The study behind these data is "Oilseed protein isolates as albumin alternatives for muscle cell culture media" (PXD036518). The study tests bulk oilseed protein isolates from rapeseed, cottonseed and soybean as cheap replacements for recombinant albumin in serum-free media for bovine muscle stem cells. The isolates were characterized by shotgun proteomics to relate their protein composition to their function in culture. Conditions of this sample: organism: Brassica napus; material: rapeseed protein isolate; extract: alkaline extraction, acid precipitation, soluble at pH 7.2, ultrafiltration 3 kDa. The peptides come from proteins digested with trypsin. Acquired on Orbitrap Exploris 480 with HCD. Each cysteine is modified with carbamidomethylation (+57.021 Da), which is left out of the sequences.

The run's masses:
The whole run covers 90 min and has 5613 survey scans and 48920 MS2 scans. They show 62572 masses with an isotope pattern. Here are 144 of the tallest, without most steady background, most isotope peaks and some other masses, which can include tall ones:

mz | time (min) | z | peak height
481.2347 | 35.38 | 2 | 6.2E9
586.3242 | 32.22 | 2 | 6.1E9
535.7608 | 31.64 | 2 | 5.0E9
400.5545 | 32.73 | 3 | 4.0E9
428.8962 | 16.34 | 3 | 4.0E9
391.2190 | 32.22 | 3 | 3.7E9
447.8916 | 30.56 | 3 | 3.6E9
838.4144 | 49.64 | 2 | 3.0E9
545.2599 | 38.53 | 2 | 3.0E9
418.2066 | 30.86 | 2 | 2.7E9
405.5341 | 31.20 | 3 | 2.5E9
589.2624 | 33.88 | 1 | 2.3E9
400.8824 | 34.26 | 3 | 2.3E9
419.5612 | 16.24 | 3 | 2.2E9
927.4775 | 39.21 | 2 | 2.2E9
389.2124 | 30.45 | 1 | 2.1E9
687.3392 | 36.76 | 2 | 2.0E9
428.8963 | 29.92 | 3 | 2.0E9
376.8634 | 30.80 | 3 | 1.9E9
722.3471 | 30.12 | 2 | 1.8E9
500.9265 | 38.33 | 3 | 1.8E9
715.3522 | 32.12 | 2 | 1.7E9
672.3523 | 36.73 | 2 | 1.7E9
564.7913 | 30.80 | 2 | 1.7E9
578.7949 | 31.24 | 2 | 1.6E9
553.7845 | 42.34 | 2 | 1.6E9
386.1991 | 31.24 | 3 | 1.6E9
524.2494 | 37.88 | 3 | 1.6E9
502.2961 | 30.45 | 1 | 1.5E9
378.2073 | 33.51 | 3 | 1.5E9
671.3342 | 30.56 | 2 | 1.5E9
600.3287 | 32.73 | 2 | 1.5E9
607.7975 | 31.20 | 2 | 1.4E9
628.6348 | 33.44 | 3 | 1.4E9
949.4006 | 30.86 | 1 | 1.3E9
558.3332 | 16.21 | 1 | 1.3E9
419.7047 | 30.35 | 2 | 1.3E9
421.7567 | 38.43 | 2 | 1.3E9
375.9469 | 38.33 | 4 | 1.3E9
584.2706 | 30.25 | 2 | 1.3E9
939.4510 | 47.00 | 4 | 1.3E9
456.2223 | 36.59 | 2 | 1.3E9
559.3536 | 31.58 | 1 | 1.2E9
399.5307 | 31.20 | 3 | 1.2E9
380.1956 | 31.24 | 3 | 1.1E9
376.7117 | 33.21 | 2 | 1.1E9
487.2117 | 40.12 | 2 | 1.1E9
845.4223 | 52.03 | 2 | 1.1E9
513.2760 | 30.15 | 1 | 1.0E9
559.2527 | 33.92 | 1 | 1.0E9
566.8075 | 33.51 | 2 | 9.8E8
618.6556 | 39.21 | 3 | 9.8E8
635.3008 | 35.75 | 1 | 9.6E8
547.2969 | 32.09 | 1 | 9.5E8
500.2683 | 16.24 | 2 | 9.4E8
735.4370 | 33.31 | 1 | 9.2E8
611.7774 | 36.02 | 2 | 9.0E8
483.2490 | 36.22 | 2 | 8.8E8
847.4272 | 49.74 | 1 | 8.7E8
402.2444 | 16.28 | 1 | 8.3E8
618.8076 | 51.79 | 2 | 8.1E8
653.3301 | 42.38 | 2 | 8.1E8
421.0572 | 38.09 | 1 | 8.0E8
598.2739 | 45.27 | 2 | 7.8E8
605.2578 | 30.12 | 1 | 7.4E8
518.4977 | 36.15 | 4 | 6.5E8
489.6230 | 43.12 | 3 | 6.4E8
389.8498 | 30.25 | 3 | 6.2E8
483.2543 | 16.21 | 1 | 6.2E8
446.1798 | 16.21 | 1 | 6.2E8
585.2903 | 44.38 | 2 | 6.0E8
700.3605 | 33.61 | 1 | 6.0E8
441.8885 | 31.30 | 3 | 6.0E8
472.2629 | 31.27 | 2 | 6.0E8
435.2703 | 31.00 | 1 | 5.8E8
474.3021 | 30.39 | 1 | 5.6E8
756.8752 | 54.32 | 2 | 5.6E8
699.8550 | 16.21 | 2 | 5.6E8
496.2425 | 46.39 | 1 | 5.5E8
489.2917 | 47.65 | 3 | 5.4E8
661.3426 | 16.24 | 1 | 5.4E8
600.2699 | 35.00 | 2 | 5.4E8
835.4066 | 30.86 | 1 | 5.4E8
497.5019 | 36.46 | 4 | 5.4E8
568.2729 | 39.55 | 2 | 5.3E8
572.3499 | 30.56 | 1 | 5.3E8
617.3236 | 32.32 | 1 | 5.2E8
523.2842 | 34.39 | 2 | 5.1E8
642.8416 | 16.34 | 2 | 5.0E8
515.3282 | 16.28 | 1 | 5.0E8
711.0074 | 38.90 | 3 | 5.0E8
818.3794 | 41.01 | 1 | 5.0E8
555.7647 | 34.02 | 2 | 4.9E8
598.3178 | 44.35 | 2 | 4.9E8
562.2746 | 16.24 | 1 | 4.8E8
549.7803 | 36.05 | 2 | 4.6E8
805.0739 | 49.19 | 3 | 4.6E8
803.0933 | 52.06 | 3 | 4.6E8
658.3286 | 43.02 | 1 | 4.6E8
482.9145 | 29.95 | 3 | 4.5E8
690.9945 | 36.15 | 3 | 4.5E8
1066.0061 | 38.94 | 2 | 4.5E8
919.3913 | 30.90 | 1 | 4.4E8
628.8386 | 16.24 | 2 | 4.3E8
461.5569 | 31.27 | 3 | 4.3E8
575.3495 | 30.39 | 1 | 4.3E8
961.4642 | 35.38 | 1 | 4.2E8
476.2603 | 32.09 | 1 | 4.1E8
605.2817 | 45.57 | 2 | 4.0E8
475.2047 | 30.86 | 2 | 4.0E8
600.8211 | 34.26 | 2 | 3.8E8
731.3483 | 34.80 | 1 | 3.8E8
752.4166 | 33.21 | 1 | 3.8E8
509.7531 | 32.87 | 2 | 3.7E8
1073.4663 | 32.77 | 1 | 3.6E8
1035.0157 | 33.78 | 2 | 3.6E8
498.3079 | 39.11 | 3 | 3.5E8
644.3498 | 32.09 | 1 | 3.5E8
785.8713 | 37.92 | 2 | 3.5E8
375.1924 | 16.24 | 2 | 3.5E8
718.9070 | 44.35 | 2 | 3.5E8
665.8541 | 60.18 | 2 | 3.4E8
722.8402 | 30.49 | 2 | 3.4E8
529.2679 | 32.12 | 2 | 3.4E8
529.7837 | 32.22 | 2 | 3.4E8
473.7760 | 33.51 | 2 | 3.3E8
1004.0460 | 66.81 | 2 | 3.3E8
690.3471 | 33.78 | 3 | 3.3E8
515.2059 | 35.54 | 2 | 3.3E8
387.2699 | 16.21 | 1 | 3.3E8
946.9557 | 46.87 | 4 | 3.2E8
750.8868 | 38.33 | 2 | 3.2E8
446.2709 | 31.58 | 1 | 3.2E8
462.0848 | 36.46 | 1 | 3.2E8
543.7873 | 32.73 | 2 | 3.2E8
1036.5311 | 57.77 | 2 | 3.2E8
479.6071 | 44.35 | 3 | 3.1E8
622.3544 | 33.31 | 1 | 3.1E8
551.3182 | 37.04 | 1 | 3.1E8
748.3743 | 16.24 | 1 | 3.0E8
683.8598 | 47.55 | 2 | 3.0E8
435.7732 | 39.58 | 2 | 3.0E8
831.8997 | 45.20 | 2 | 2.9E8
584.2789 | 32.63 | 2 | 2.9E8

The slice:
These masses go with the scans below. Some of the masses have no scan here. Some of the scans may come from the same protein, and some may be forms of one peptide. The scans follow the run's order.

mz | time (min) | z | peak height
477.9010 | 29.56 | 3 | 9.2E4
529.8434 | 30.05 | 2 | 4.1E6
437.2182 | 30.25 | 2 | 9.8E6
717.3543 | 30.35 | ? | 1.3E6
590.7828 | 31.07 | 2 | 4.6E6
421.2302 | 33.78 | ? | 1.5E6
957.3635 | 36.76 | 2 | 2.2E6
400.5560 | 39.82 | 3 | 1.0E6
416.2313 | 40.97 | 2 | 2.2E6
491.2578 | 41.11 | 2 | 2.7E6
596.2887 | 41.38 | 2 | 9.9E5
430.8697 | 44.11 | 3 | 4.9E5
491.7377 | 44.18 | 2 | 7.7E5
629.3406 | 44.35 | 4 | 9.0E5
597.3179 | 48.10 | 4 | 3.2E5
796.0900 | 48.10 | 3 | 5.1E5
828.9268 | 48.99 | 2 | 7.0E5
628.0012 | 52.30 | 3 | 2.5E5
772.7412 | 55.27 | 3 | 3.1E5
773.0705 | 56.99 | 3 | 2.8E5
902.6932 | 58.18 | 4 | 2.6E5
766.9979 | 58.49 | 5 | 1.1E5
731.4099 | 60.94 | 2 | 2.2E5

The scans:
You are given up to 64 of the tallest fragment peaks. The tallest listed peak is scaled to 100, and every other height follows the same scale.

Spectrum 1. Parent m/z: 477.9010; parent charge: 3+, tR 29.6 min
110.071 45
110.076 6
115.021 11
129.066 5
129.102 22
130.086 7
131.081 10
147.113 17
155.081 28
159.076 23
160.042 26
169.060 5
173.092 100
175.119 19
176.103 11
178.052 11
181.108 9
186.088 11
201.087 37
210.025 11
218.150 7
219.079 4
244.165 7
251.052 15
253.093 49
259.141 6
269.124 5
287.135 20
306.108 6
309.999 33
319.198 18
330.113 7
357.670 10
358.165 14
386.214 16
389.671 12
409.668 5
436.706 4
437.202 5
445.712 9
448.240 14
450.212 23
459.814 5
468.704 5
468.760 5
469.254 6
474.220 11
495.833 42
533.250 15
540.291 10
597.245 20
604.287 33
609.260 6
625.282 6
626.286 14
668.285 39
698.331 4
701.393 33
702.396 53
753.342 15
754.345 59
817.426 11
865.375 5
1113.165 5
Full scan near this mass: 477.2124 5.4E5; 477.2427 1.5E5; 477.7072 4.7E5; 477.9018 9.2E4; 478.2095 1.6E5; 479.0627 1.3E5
Ion assignments: nothing assigned
Candidates: unknown

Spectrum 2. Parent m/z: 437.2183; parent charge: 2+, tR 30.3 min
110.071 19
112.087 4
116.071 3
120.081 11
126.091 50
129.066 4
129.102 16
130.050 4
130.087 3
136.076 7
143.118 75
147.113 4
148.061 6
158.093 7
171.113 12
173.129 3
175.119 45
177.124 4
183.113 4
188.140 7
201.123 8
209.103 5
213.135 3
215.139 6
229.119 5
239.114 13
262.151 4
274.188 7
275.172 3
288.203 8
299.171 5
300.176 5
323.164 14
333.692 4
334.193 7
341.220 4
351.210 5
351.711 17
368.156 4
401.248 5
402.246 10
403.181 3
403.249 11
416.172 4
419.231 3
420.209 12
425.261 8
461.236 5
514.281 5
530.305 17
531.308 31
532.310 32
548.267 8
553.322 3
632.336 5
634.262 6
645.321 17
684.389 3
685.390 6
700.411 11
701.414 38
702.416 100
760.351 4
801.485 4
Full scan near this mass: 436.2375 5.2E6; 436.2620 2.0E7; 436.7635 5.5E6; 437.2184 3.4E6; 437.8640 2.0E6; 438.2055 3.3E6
Ion assignments: 147.113 [y1] | 275.172 [y3] | 461.236 [y5] | 548.267 [y6] | 645.321 [y7] | 323.164 [y7 2+] | 760.351 [y8] | 229.119 [b2] | 129.102 [y1-H2O] | 130.087 [y1-NH3] | 201.123 [a2]
Candidates: {"IDPSGEGAK": 0.90}

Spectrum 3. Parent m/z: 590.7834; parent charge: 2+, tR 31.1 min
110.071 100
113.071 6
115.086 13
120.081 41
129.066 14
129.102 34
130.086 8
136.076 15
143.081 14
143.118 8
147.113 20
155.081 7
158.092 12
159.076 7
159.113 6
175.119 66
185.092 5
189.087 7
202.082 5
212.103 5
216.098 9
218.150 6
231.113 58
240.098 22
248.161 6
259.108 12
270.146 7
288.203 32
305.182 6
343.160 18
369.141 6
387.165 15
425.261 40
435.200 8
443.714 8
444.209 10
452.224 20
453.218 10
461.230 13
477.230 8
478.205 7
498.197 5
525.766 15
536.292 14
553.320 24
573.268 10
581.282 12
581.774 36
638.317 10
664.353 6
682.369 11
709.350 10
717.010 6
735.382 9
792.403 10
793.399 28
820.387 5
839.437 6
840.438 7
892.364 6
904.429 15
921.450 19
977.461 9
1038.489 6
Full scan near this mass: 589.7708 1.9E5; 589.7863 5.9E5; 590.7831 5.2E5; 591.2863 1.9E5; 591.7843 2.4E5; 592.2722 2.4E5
Ion assignments: 147.113 [y1] | 248.161 [y2] | 638.317 [y5] | 709.350 [y6] | 1038.489 [y9] | 143.081 [b2] | 129.102 [y1-H2O] | 130.086 [y1-NH3] | 820.387 [y7-NH3] | 212.103 [b3-H2O] | 115.086 [a2] | 581.774 [p-H2O 2+] | 120.081 [immonium F]
Candidates: {"AASNQADFQTK": 0.99}

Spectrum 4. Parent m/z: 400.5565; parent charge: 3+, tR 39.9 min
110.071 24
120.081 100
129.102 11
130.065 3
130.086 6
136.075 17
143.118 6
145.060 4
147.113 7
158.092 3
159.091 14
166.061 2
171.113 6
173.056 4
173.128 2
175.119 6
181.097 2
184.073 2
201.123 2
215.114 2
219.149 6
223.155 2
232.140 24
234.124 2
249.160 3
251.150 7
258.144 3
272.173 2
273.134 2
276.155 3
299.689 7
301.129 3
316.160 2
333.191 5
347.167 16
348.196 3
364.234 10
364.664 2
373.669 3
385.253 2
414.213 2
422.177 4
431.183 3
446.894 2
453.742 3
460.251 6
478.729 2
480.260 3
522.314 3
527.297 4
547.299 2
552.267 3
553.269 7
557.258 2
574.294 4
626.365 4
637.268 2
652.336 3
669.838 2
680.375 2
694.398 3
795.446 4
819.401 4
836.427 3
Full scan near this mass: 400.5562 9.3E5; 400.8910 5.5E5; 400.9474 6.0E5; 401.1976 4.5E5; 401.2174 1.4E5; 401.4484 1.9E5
Ion assignments: 175.119 [y1] | 232.140 [y2] | 347.167 [y3] | 460.251 [y4] | 574.294 [y5] | 836.427 [y7] | 364.234 [b3] | 527.297 [b4] | 626.365 [b5] | 158.092 [y1-NH3] | 215.114 [y2-NH3] | 819.401 [y7-NH3] | 478.729 [y8-NH3 2+] | 414.213 [int. LHY] | 110.071 [immonium H] | 136.075 [immonium Y]
Candidates: {"LLHYVNLDGR": 0.98}

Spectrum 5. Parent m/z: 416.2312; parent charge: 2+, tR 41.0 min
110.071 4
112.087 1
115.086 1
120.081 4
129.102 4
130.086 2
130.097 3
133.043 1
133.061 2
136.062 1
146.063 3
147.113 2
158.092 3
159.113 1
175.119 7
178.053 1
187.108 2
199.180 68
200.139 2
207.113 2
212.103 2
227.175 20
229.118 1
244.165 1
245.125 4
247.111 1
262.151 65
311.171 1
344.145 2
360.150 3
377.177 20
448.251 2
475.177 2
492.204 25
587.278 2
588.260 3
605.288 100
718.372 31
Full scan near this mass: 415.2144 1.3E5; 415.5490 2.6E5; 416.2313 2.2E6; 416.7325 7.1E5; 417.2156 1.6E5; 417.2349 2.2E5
Ion assignments: 175.119 [y1] | 262.151 [y2] | 377.177 [y3] | 492.204 [y4] | 605.288 [y5] | 718.372 [y6] | 227.175 [b2] | 158.092 [y1-NH3] | 245.125 [y2-NH3] | 360.150 [y3-NH3] | 475.177 [y4-NH3] | 587.278 [y5-H2O] | 588.260 [y5-NH3] | 199.180 [a2] | 229.118 [int. LD] | 344.145 [int. LDD] | 112.087 [immonium R-NH3]
Candidates: {"LLLDDSR": 0.98}

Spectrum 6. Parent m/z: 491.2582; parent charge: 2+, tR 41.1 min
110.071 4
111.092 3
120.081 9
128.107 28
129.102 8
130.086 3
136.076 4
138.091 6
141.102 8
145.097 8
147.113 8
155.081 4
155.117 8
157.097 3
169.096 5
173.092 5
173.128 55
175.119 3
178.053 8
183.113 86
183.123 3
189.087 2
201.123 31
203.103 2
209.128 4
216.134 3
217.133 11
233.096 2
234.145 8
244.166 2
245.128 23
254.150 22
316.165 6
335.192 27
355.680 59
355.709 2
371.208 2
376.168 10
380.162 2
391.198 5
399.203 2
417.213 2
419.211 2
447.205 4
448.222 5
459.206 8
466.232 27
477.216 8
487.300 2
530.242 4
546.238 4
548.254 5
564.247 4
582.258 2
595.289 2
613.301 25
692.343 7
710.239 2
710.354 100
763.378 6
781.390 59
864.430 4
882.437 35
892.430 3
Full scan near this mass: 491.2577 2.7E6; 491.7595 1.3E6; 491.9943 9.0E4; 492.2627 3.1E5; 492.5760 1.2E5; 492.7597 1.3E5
Ion assignments: 147.113 [y1] | 234.145 [y2] | 335.192 [y3] | 466.232 [y4] | 613.301 [y5] | 710.354 [y6] | 355.680 [y6 2+] | 781.390 [y7] | 391.198 [y7 2+] | 882.437 [y8] | 201.123 [b2] | 129.102 [y1-H2O] | 130.086 [y1-NH3] | 216.134 [y2-H2O] | 448.222 [y4-H2O] | 595.289 [y5-H2O] | 692.343 [y6-H2O] | 763.378 [y7-H2O] | 864.430 [y8-H2O] | 183.113 [b2-H2O] | 254.150 [b3-H2O] | 173.128 [a2] | 244.166 [a3] | 141.102 [int. AP-CO] | 145.097 [int. TA-CO] | 155.081 [int. TA-H2O] | 169.096 [int. AP] | 173.092 [int. TA] | 189.087 [int. TS] | 217.133 [int. PF-CO] | 233.096 [int. MT] | 245.128 [int. PF] | 316.165 [int. APF] | 376.168 [int. PFM] | 380.162 [int. FMT] | 417.213 [int. TAPF] | 447.205 [int. APFM] | 477.216 [int. PFMT] | 564.247 [int. PFMTS] | 120.081 [immonium F]
Candidates: {"VTAPFMTSK": 0.99}

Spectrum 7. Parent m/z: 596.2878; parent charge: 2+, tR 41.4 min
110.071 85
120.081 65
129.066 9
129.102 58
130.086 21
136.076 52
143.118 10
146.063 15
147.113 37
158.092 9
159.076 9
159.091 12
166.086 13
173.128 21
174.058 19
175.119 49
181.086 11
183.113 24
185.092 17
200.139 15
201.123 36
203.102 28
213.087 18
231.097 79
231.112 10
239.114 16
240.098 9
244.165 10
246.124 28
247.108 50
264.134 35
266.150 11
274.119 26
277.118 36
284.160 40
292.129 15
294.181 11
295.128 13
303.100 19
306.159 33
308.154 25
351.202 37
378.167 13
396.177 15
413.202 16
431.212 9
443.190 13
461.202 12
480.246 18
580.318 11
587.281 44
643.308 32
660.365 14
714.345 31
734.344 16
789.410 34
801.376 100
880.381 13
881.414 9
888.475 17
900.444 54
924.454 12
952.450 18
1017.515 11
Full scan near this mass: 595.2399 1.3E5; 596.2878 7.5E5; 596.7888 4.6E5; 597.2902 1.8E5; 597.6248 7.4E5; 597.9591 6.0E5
Ion assignments: 147.113 [y1] | 294.181 [y2] | 351.202 [y3] | 480.246 [y4] | 643.308 [y5] | 714.345 [y6] | 801.376 [y7] | 900.444 [y8] | 292.129 [b2] | 129.102 [y1-H2O] | 130.086 [y1-NH3] | 274.119 [b2-H2O] | 461.202 [b4-NH3] | 880.381 [b8-H2O] | 264.134 [a2] | 587.281 [p-H2O 2+] | 120.081 [immonium F] | 136.076 [immonium Y]
Candidates: {"QYVSAYEGFK": 0.99}

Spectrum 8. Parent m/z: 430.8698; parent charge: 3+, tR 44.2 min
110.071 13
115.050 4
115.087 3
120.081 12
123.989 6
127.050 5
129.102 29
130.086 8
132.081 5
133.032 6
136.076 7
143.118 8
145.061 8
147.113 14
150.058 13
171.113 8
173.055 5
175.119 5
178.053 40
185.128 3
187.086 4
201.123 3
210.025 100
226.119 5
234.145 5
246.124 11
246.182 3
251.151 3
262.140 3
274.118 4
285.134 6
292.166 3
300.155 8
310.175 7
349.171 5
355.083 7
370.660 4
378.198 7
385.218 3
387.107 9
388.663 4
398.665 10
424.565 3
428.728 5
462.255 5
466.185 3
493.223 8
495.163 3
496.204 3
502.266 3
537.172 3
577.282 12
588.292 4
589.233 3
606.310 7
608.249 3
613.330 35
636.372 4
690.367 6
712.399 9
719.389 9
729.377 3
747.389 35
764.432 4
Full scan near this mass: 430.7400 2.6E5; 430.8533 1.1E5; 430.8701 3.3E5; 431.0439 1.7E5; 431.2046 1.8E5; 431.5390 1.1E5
Ion assignments: 147.113 [y1] | 234.145 [y2] | 378.198 [y4] | 493.223 [y5] | 606.310 [y6] | 719.389 [y7] | 428.728 [y8 2+] | 502.266 [y9 2+] | 588.292 [y11 2+] | 173.055 [b2] | 129.102 [y1-H2O] | 130.086 [y1-NH3] | 145.061 [a2] | 110.071 [immonium H] | 120.081 [immonium F]
Candidates: {"DGDFHLLDGSSK": 0.99}

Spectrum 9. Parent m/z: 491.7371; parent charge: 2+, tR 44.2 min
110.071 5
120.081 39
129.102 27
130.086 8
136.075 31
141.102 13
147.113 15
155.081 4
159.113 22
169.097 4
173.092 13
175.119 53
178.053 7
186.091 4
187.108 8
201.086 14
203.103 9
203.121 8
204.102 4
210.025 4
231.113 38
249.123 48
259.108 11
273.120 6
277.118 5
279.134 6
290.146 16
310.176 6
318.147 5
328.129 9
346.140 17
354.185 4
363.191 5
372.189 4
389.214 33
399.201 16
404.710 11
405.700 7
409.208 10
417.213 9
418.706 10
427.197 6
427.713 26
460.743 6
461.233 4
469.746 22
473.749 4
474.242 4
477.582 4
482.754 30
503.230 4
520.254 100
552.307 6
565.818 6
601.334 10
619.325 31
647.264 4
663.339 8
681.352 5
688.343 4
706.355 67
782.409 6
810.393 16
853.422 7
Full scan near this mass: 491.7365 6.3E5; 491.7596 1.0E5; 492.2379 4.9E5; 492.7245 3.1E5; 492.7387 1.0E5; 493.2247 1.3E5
Ion assignments: 175.119 [y1] | 290.146 [y2] | 389.214 [y3] | 520.254 [y4] | 619.325 [y5] | 706.355 [y6] | 853.422 [y7] | 277.118 [b2] | 273.120 [y2-NH3] | 372.189 [y3-NH3] | 503.230 [y4-NH3] | 688.343 [y6-H2O] | 418.706 [y7-NH3 2+] | 259.108 [b2-H2O] | 346.140 [b3-H2O] | 249.123 [a2] | 159.113 [int. SV-CO] | 169.097 [int. SV-H2O] | 187.108 [int. SV] | 318.147 [int. SVM] | 120.081 [immonium F]
Candidates: {"EFSVMVDR": 0.99}

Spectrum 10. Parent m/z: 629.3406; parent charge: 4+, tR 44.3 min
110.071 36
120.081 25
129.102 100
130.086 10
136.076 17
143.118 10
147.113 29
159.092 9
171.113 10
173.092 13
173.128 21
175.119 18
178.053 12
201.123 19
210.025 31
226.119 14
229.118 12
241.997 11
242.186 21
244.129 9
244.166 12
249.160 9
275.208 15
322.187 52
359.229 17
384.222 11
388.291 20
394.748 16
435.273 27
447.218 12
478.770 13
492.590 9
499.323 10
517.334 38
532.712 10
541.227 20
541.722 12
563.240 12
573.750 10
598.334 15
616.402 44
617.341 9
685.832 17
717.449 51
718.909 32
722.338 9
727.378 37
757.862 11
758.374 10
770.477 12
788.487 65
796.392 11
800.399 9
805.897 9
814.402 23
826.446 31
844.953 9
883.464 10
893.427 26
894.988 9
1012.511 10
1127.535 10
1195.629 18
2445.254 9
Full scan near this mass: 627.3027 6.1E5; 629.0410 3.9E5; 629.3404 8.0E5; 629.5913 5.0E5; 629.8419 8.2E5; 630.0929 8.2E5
Ion assignments: 147.113 [y1] | 275.208 [y2] | 388.291 [y3] | 517.334 [y4] | 616.402 [y5] | 717.449 [y6] | 359.229 [y6 2+] | 788.487 [y7] | 394.748 [y7 2+] | 844.953 [y16 2+] | 322.187 [b3] | 435.273 [b4] | 598.334 [b5] | 727.378 [b6] | 826.446 [b7] | 883.464 [b8] | 1012.511 [b9] | 1127.535 [b10] | 685.832 [b12 2+] | 814.402 [b15 2+] | 129.102 [y1-H2O] | 130.086 [y1-NH3] | 499.323 [y4-H2O] | 770.477 [y7-H2O] | 143.118 [int. VA-CO] | 171.113 [int. VA] | 173.092 [int. AT] | 173.128 [int. LS-CO] | 201.123 [int. LS] | 229.118 [int. EV] | 242.186 [int. LK] | 244.129 [int. DK] | 110.071 [immonium H] | 136.076 [immonium Y]
Candidates: {"LAHLYEVGEDKDLSGVATVELKK": 0.99}

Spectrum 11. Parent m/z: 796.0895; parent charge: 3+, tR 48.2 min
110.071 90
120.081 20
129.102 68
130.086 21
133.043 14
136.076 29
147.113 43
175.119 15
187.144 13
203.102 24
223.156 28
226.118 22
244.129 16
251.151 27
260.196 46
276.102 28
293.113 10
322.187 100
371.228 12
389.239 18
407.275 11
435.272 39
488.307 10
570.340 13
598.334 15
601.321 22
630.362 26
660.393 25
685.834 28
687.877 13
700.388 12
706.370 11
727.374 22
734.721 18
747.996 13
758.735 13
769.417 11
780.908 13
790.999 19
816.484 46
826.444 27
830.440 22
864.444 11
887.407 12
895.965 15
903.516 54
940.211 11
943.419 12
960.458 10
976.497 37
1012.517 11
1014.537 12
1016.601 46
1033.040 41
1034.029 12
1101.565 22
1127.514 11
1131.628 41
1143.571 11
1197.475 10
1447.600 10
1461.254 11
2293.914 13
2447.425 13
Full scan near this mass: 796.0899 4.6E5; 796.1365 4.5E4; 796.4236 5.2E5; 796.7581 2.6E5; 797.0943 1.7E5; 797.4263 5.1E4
Against scan 10, this peptide measures about 128.09 Da lighter. Recurring here: scan 10's b3, b4, b5, b6, b7, b9, b12 2+ and y1. Moved by the same mass, divided by the ion's charge: scan 10's y4 to 389.239 (y3 here), y5 to 488.307 (y4 here), y7 to 660.393 (y6 here), y16 2+ to 780.908 (y15 2+ here).
Ion assignments: 147.113 [y1] | 260.196 [y2] | 389.239 [y3] | 488.307 [y4] | 660.393 [y6] | 816.484 [y8] | 903.516 [y9] | 1016.601 [y10] | 1131.628 [y11] | 630.362 [y12 2+] | 687.877 [y13 2+] | 780.908 [y15 2+] | 830.440 [y16 2+] | 976.497 [y18 2+] | 1033.040 [y19 2+] | 1101.565 [y20 2+] | 322.187 [b3] | 435.272 [b4] | 598.334 [b5] | 727.374 [b6] | 826.444 [b7] | 1012.517 [b9] | 685.834 [b12 2+] | 129.102 [y1-H2O] | 130.086 [y1-NH3] | 371.228 [y3-H2O] | 407.275 [a4] | 570.340 [a5] | 223.156 [int. HL-CO] | 244.129 [int. DK] | 251.151 [int. HL] | 293.113 [int. YE] | 110.071 [immonium H] | 136.076 [immonium Y]
Candidates: {"LAHLYEVGEDKDLSGVATVELK": 0.99}

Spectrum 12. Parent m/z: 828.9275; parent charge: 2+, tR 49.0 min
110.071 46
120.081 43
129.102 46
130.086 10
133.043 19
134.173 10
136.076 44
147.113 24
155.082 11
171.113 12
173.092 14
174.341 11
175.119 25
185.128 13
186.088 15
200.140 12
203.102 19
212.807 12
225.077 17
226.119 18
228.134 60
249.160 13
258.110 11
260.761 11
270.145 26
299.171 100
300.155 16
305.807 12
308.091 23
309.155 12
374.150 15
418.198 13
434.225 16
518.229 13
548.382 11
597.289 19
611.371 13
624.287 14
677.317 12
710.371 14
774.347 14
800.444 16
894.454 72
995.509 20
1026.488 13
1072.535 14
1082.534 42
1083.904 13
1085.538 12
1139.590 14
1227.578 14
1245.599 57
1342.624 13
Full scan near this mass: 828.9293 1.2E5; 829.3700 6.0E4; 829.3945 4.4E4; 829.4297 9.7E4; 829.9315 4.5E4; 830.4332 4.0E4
Ion assignments: 147.113 [y1] | 434.225 [y4] | 597.289 [y5] | 710.371 [y6] | 894.454 [y8] | 995.509 [y9] | 1082.534 [y10] | 1245.599 [y11] | 228.134 [b2] | 299.171 [b3] | 129.102 [y1-H2O] | 130.086 [y1-NH3] | 1227.578 [y11-H2O] | 200.140 [a2] | 185.128 [int. AL] | 186.088 [int. NA] | 677.317 [int. PSIYTD] | 136.076 [immonium Y]
Candidates: {"INALYSTPSIYTDAK": 0.99}

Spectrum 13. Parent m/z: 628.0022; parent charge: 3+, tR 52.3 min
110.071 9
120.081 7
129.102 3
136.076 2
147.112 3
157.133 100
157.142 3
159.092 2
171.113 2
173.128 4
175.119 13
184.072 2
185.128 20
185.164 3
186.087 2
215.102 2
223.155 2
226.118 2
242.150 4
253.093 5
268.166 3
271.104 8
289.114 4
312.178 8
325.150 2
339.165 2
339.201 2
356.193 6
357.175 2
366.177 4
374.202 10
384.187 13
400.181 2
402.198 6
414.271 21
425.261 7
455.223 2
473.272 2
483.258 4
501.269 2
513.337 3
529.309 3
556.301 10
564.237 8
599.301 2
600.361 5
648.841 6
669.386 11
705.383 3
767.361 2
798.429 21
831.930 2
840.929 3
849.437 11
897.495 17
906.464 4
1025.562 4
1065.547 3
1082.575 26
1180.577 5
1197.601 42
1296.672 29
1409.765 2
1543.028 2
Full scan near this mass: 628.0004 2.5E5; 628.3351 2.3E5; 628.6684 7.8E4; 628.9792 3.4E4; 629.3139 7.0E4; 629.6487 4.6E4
Ion assignments: 175.119 [y1] | 312.178 [y2] | 425.261 [y3] | 556.301 [y4] | 669.386 [y5] | 798.429 [y6] | 897.495 [y7] | 1025.562 [y8] | 1082.575 [y9] | 1197.601 [y10] | 599.301 [y10 2+] | 1296.672 [y11] | 648.841 [y11 2+] | 1409.765 [y12] | 705.383 [y12 2+] | 849.437 [y16 2+] | 185.128 [b2] | 242.150 [b3] | 1065.547 [y9-NH3] | 1180.577 [y10-NH3] | 840.929 [y16-NH3 2+] | 455.223 [b6-H2O] | 157.133 [a2] | 171.113 [int. IG] | 186.087 [int. GQ] | 215.102 [int. VD] | 289.114 [int. GGSS] | 339.165 [int. QVE-H2O] | 357.175 [int. QVE] | 400.181 [int. VDGQ] | 110.071 [immonium H]
Candidates: {"AIGGSSIVDGQVELMLHR": 0.99}

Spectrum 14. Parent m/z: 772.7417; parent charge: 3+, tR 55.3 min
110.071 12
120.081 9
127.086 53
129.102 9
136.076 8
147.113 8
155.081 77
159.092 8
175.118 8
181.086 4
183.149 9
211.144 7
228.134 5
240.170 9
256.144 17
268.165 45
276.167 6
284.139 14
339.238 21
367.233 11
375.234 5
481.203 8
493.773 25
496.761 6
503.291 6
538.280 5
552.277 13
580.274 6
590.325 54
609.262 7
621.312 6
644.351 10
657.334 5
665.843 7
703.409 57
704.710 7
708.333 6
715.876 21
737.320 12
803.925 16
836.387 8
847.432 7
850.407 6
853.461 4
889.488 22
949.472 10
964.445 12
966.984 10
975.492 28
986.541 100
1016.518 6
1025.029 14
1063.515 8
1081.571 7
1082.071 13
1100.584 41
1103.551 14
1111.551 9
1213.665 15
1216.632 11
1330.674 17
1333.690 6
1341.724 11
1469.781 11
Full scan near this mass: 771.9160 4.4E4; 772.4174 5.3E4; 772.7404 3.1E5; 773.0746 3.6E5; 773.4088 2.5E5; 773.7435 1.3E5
Ion assignments: 175.118 [y1] | 276.167 [y2] | 375.234 [y3] | 503.291 [y4] | 590.325 [y5] | 703.409 [y6] | 889.488 [y7] | 986.541 [y8] | 493.773 [y8 2+] | 1100.584 [y9] | 1213.665 [y10] | 1341.724 [y11] | 1469.781 [y12] | 803.925 [y13 2+] | 853.461 [y14 2+] | 1025.029 [y17 2+] | 1081.571 [y18 2+] | 155.081 [b2] | 268.165 [b3] | 367.233 [b4] | 847.432 [b8] | 975.492 [b9] | 1103.551 [b10] | 552.277 [b10 2+] | 1216.632 [b11] | 1330.674 [b12] | 665.843 [b12 2+] | 966.984 [y16-NH3 2+] | 1016.518 [y17-NH3 2+] | 657.334 [b12-NH3 2+] | 127.086 [a2] | 240.170 [a3] | 339.238 [a4] | 183.149 [int. PL-CO] | 211.144 [int. PL] | 228.134 [int. IN] | 256.144 [int. PW-CO] | 284.139 [int. PW] | 481.203 [int. DEVH] | 110.071 [immonium H] | 159.092 [immonium W] | 1082.071 [y18 2+ iso1]
Candidates: {"GPLVDEVHQQINPWISQVTR": 0.99}

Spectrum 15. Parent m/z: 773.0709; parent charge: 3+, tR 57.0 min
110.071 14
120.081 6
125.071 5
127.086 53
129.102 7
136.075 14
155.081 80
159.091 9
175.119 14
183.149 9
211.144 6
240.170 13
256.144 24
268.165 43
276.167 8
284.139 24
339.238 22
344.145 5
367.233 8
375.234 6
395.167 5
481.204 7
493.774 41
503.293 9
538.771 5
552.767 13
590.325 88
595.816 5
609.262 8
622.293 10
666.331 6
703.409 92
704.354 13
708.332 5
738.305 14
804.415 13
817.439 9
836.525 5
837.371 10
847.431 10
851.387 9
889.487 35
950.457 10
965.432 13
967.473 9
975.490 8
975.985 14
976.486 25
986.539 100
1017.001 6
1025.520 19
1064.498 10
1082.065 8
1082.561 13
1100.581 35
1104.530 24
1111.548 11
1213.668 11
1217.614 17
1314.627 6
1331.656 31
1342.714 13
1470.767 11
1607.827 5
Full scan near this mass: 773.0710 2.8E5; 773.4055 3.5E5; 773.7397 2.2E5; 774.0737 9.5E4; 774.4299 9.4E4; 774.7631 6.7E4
Compared with scan 14, this peptide measures about 0.99 Da heavier. Shared peaks include that scan's y4, y5, y6, y7, y8, y8 2+, y9 and y10. Moved by the same mass, divided by the ion's charge: scan 14's b10 to 1104.530, b10 2+ to 552.767, b11 to 1217.614, b12 to 1331.656, b12 2+ to 666.331.
Ion assignments: 175.119 [y1] | 276.167 [y2] | 375.234 [y3] | 503.293 [y4] | 590.325 [y5] | 703.409 [y6] | 889.487 [y7] | 986.539 [y8] | 493.774 [y8 2+] | 1100.581 [y9] | 1213.668 [y10] | 1342.714 [y11] | 1470.767 [y12] | 1607.827 [y13] | 804.415 [y13 2+] | 975.985 [y16 2+] | 1025.520 [y17 2+] | 1082.065 [y18 2+] | 155.081 [b2] | 268.165 [b3] | 367.233 [b4] | 847.431 [b8] | 975.490 [b9] | 1104.530 [b10] | 552.767 [b10 2+] | 1217.614 [b11] | 1331.656 [b12] | 666.331 [b12 2+] | 967.473 [y16-NH3 2+] | 1017.001 [y17-NH3 2+] | 1314.627 [b12-NH3] | 127.086 [a2] | 240.170 [a3] | 339.238 [a4] | 183.149 [int. PL-CO] | 211.144 [int. PL] | 256.144 [int. PW-CO] | 284.139 [int. PW] | 344.145 [int. VDE] | 395.167 [int. HQQ[Deamidated]] | 481.204 [int. DEVH] | 110.071 [immonium H] | 159.091 [immonium W] | 976.486 [y16 2+ iso1] | 1082.561 [y18 2+ iso1]
Candidates: {"GPLVDEVHQQ[Deamidated]INPWISQVTR": 0.90, "GPLVDEVHQ[Deamidated]QINPWISQVTR": 0.05}
The doubt is over which residue is modified.

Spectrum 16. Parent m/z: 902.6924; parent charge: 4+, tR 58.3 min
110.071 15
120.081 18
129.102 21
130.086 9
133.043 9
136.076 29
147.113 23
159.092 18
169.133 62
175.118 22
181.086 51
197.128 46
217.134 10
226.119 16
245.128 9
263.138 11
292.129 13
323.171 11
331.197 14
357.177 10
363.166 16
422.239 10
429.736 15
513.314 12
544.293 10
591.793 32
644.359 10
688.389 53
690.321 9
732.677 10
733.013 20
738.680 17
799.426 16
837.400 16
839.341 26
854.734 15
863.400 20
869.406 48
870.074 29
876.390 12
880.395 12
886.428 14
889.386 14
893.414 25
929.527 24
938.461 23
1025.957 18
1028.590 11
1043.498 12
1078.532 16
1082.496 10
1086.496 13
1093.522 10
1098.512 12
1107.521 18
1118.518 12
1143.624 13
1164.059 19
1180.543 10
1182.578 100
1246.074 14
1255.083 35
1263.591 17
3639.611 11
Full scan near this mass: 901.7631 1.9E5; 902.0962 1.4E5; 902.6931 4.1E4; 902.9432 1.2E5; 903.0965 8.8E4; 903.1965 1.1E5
Ion assignments: 175.118 [y1] | 837.400 [y7] | 938.461 [y8] | 1182.578 [y10] | 591.793 [y10 2+] | 1043.498 [b20 2+] | 1107.521 [b21 2+] | 738.680 [b21 3+] | 1164.059 [b22 2+] | 1180.543 [y21-NH3 2+] | 1098.512 [b21-H2O 2+] | 357.177 [int. GDIA] | 110.071 [immonium H] | 120.081 [immonium F] | 136.076 [immonium Y]
Candidates: {"LPVVDGDIAVHDSEGHEVESQLVPFTDEYAALR": 0.60}

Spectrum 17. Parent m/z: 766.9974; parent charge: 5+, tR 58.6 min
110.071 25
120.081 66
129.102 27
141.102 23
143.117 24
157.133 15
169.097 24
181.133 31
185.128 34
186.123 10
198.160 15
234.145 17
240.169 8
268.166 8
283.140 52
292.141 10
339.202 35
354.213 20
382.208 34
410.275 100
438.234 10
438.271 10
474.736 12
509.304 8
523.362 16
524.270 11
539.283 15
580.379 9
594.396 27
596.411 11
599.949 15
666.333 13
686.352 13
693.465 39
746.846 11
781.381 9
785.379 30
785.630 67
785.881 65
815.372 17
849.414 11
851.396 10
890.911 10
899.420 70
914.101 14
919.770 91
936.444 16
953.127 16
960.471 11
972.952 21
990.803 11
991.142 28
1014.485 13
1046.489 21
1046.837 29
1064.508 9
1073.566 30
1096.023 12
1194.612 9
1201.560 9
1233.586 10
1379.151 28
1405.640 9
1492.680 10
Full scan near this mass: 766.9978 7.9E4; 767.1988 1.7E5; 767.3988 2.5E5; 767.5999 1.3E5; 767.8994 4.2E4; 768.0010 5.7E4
Ion assignments: nothing assigned
Candidates: no reliable match

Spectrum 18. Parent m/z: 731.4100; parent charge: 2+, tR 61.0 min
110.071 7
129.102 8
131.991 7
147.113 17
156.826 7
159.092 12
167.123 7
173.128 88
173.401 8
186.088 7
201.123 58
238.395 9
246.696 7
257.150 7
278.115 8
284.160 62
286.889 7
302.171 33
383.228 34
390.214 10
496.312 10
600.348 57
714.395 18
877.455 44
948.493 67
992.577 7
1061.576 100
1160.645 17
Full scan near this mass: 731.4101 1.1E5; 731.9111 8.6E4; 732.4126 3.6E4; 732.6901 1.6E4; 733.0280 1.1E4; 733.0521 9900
Ion assignments: 147.113 [y1] | 390.214 [y3] | 600.348 [y5] | 714.395 [y6] | 877.455 [y7] | 948.493 [y8] | 1061.576 [y9] | 1160.645 [y10] | 201.123 [b2] | 302.171 [b3] | 129.102 [y1-H2O] | 284.160 [b3-H2O] | 383.228 [b4-H2O] | 496.312 [b5-H2O] | 173.128 [a2] | 278.115 [int. YN] | 159.092 [immonium W]
Candidates: {"SLTVLAYNPLGWK": 0.99}

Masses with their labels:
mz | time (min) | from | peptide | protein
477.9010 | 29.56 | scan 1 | unlabelled | -
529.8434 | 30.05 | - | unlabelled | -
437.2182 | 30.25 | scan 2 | IDPSGEGAK | Alpha-mannosidase (A0ABQ8DQ50)
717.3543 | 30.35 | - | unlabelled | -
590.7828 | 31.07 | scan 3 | AASNQADFQTK | a variant or close relative of Serpin domain-containing protein (A0ABQ8BM61)
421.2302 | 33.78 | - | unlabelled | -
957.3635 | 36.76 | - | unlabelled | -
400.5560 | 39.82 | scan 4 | LLHYVNLDGR | Alpha-mannosidase (A0ABQ8DQ50)
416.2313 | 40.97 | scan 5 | LLLDDSR | Alpha-mannosidase (A0ABQ8DQ50)
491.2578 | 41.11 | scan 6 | VTAPFMTSK | Serpin domain-containing protein (A0ABQ8BM61)
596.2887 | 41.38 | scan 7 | QYVSAYEGFK | Serpin domain-containing protein (A0ABQ8BM61)
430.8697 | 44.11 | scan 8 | DGDFHLLDGSSK | Serpin domain-containing protein (A0ABQ8BM61)
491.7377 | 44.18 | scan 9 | EFSVMVDR | Alpha-mannosidase (A0ABQ8DQ50)
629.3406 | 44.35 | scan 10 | LAHLYEVGEDKDLSGVATVELKK | Alpha-mannosidase (A0ABQ8DQ50)
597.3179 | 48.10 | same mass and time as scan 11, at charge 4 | LAHLYEVGEDKDLSGVATVELK | Alpha-mannosidase (A0ABQ8DQ50)
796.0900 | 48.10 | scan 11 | LAHLYEVGEDKDLSGVATVELK | Alpha-mannosidase (A0ABQ8DQ50)
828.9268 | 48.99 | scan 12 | INALYSTPSIYTDAK | Alpha-mannosidase (A0ABQ8DQ50)
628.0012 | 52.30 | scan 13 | AIGGSSIVDGQVELMLHR | Alpha-mannosidase (A0ABQ8DQ50)
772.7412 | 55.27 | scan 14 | GPLVDEVHQQINPWISQVTR | Alpha-mannosidase (A0ABQ8DQ50)
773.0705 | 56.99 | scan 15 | GPLVDEVHQQ[Deamidated]INPWISQVTR (site uncertain) | Alpha-mannosidase (A0ABQ8DQ50)
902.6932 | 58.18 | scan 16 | LPVVDGDIAVHDSEGHEVESQLVPFTDEYAALR (uncertain) | Alpha-mannosidase (A0ABQ8DQ50), if the peptide is right
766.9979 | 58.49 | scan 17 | unlabelled | -
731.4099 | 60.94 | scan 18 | SLTVLAYNPLGWK | Alpha-mannosidase (A0ABQ8DQ50)

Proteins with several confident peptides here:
- Scans 2, 4, 5, 9, 10, 11, 12, 13, 14, 15 and 18: 10 peptides of Alpha-mannosidase (HID58_008604, A0ABQ8DQ50). These scans cover residues 337-361, 507-519, 699-718, 806-831, 833-839, 868-876 and 939-961 of its 1047 residues. Scan 16 may belong here too.
- Scans 3, 6, 7 and 8: 4 peptides of Serpin domain-containing protein (HID58_037727, A0ABQ8BM61) or of its close relatives.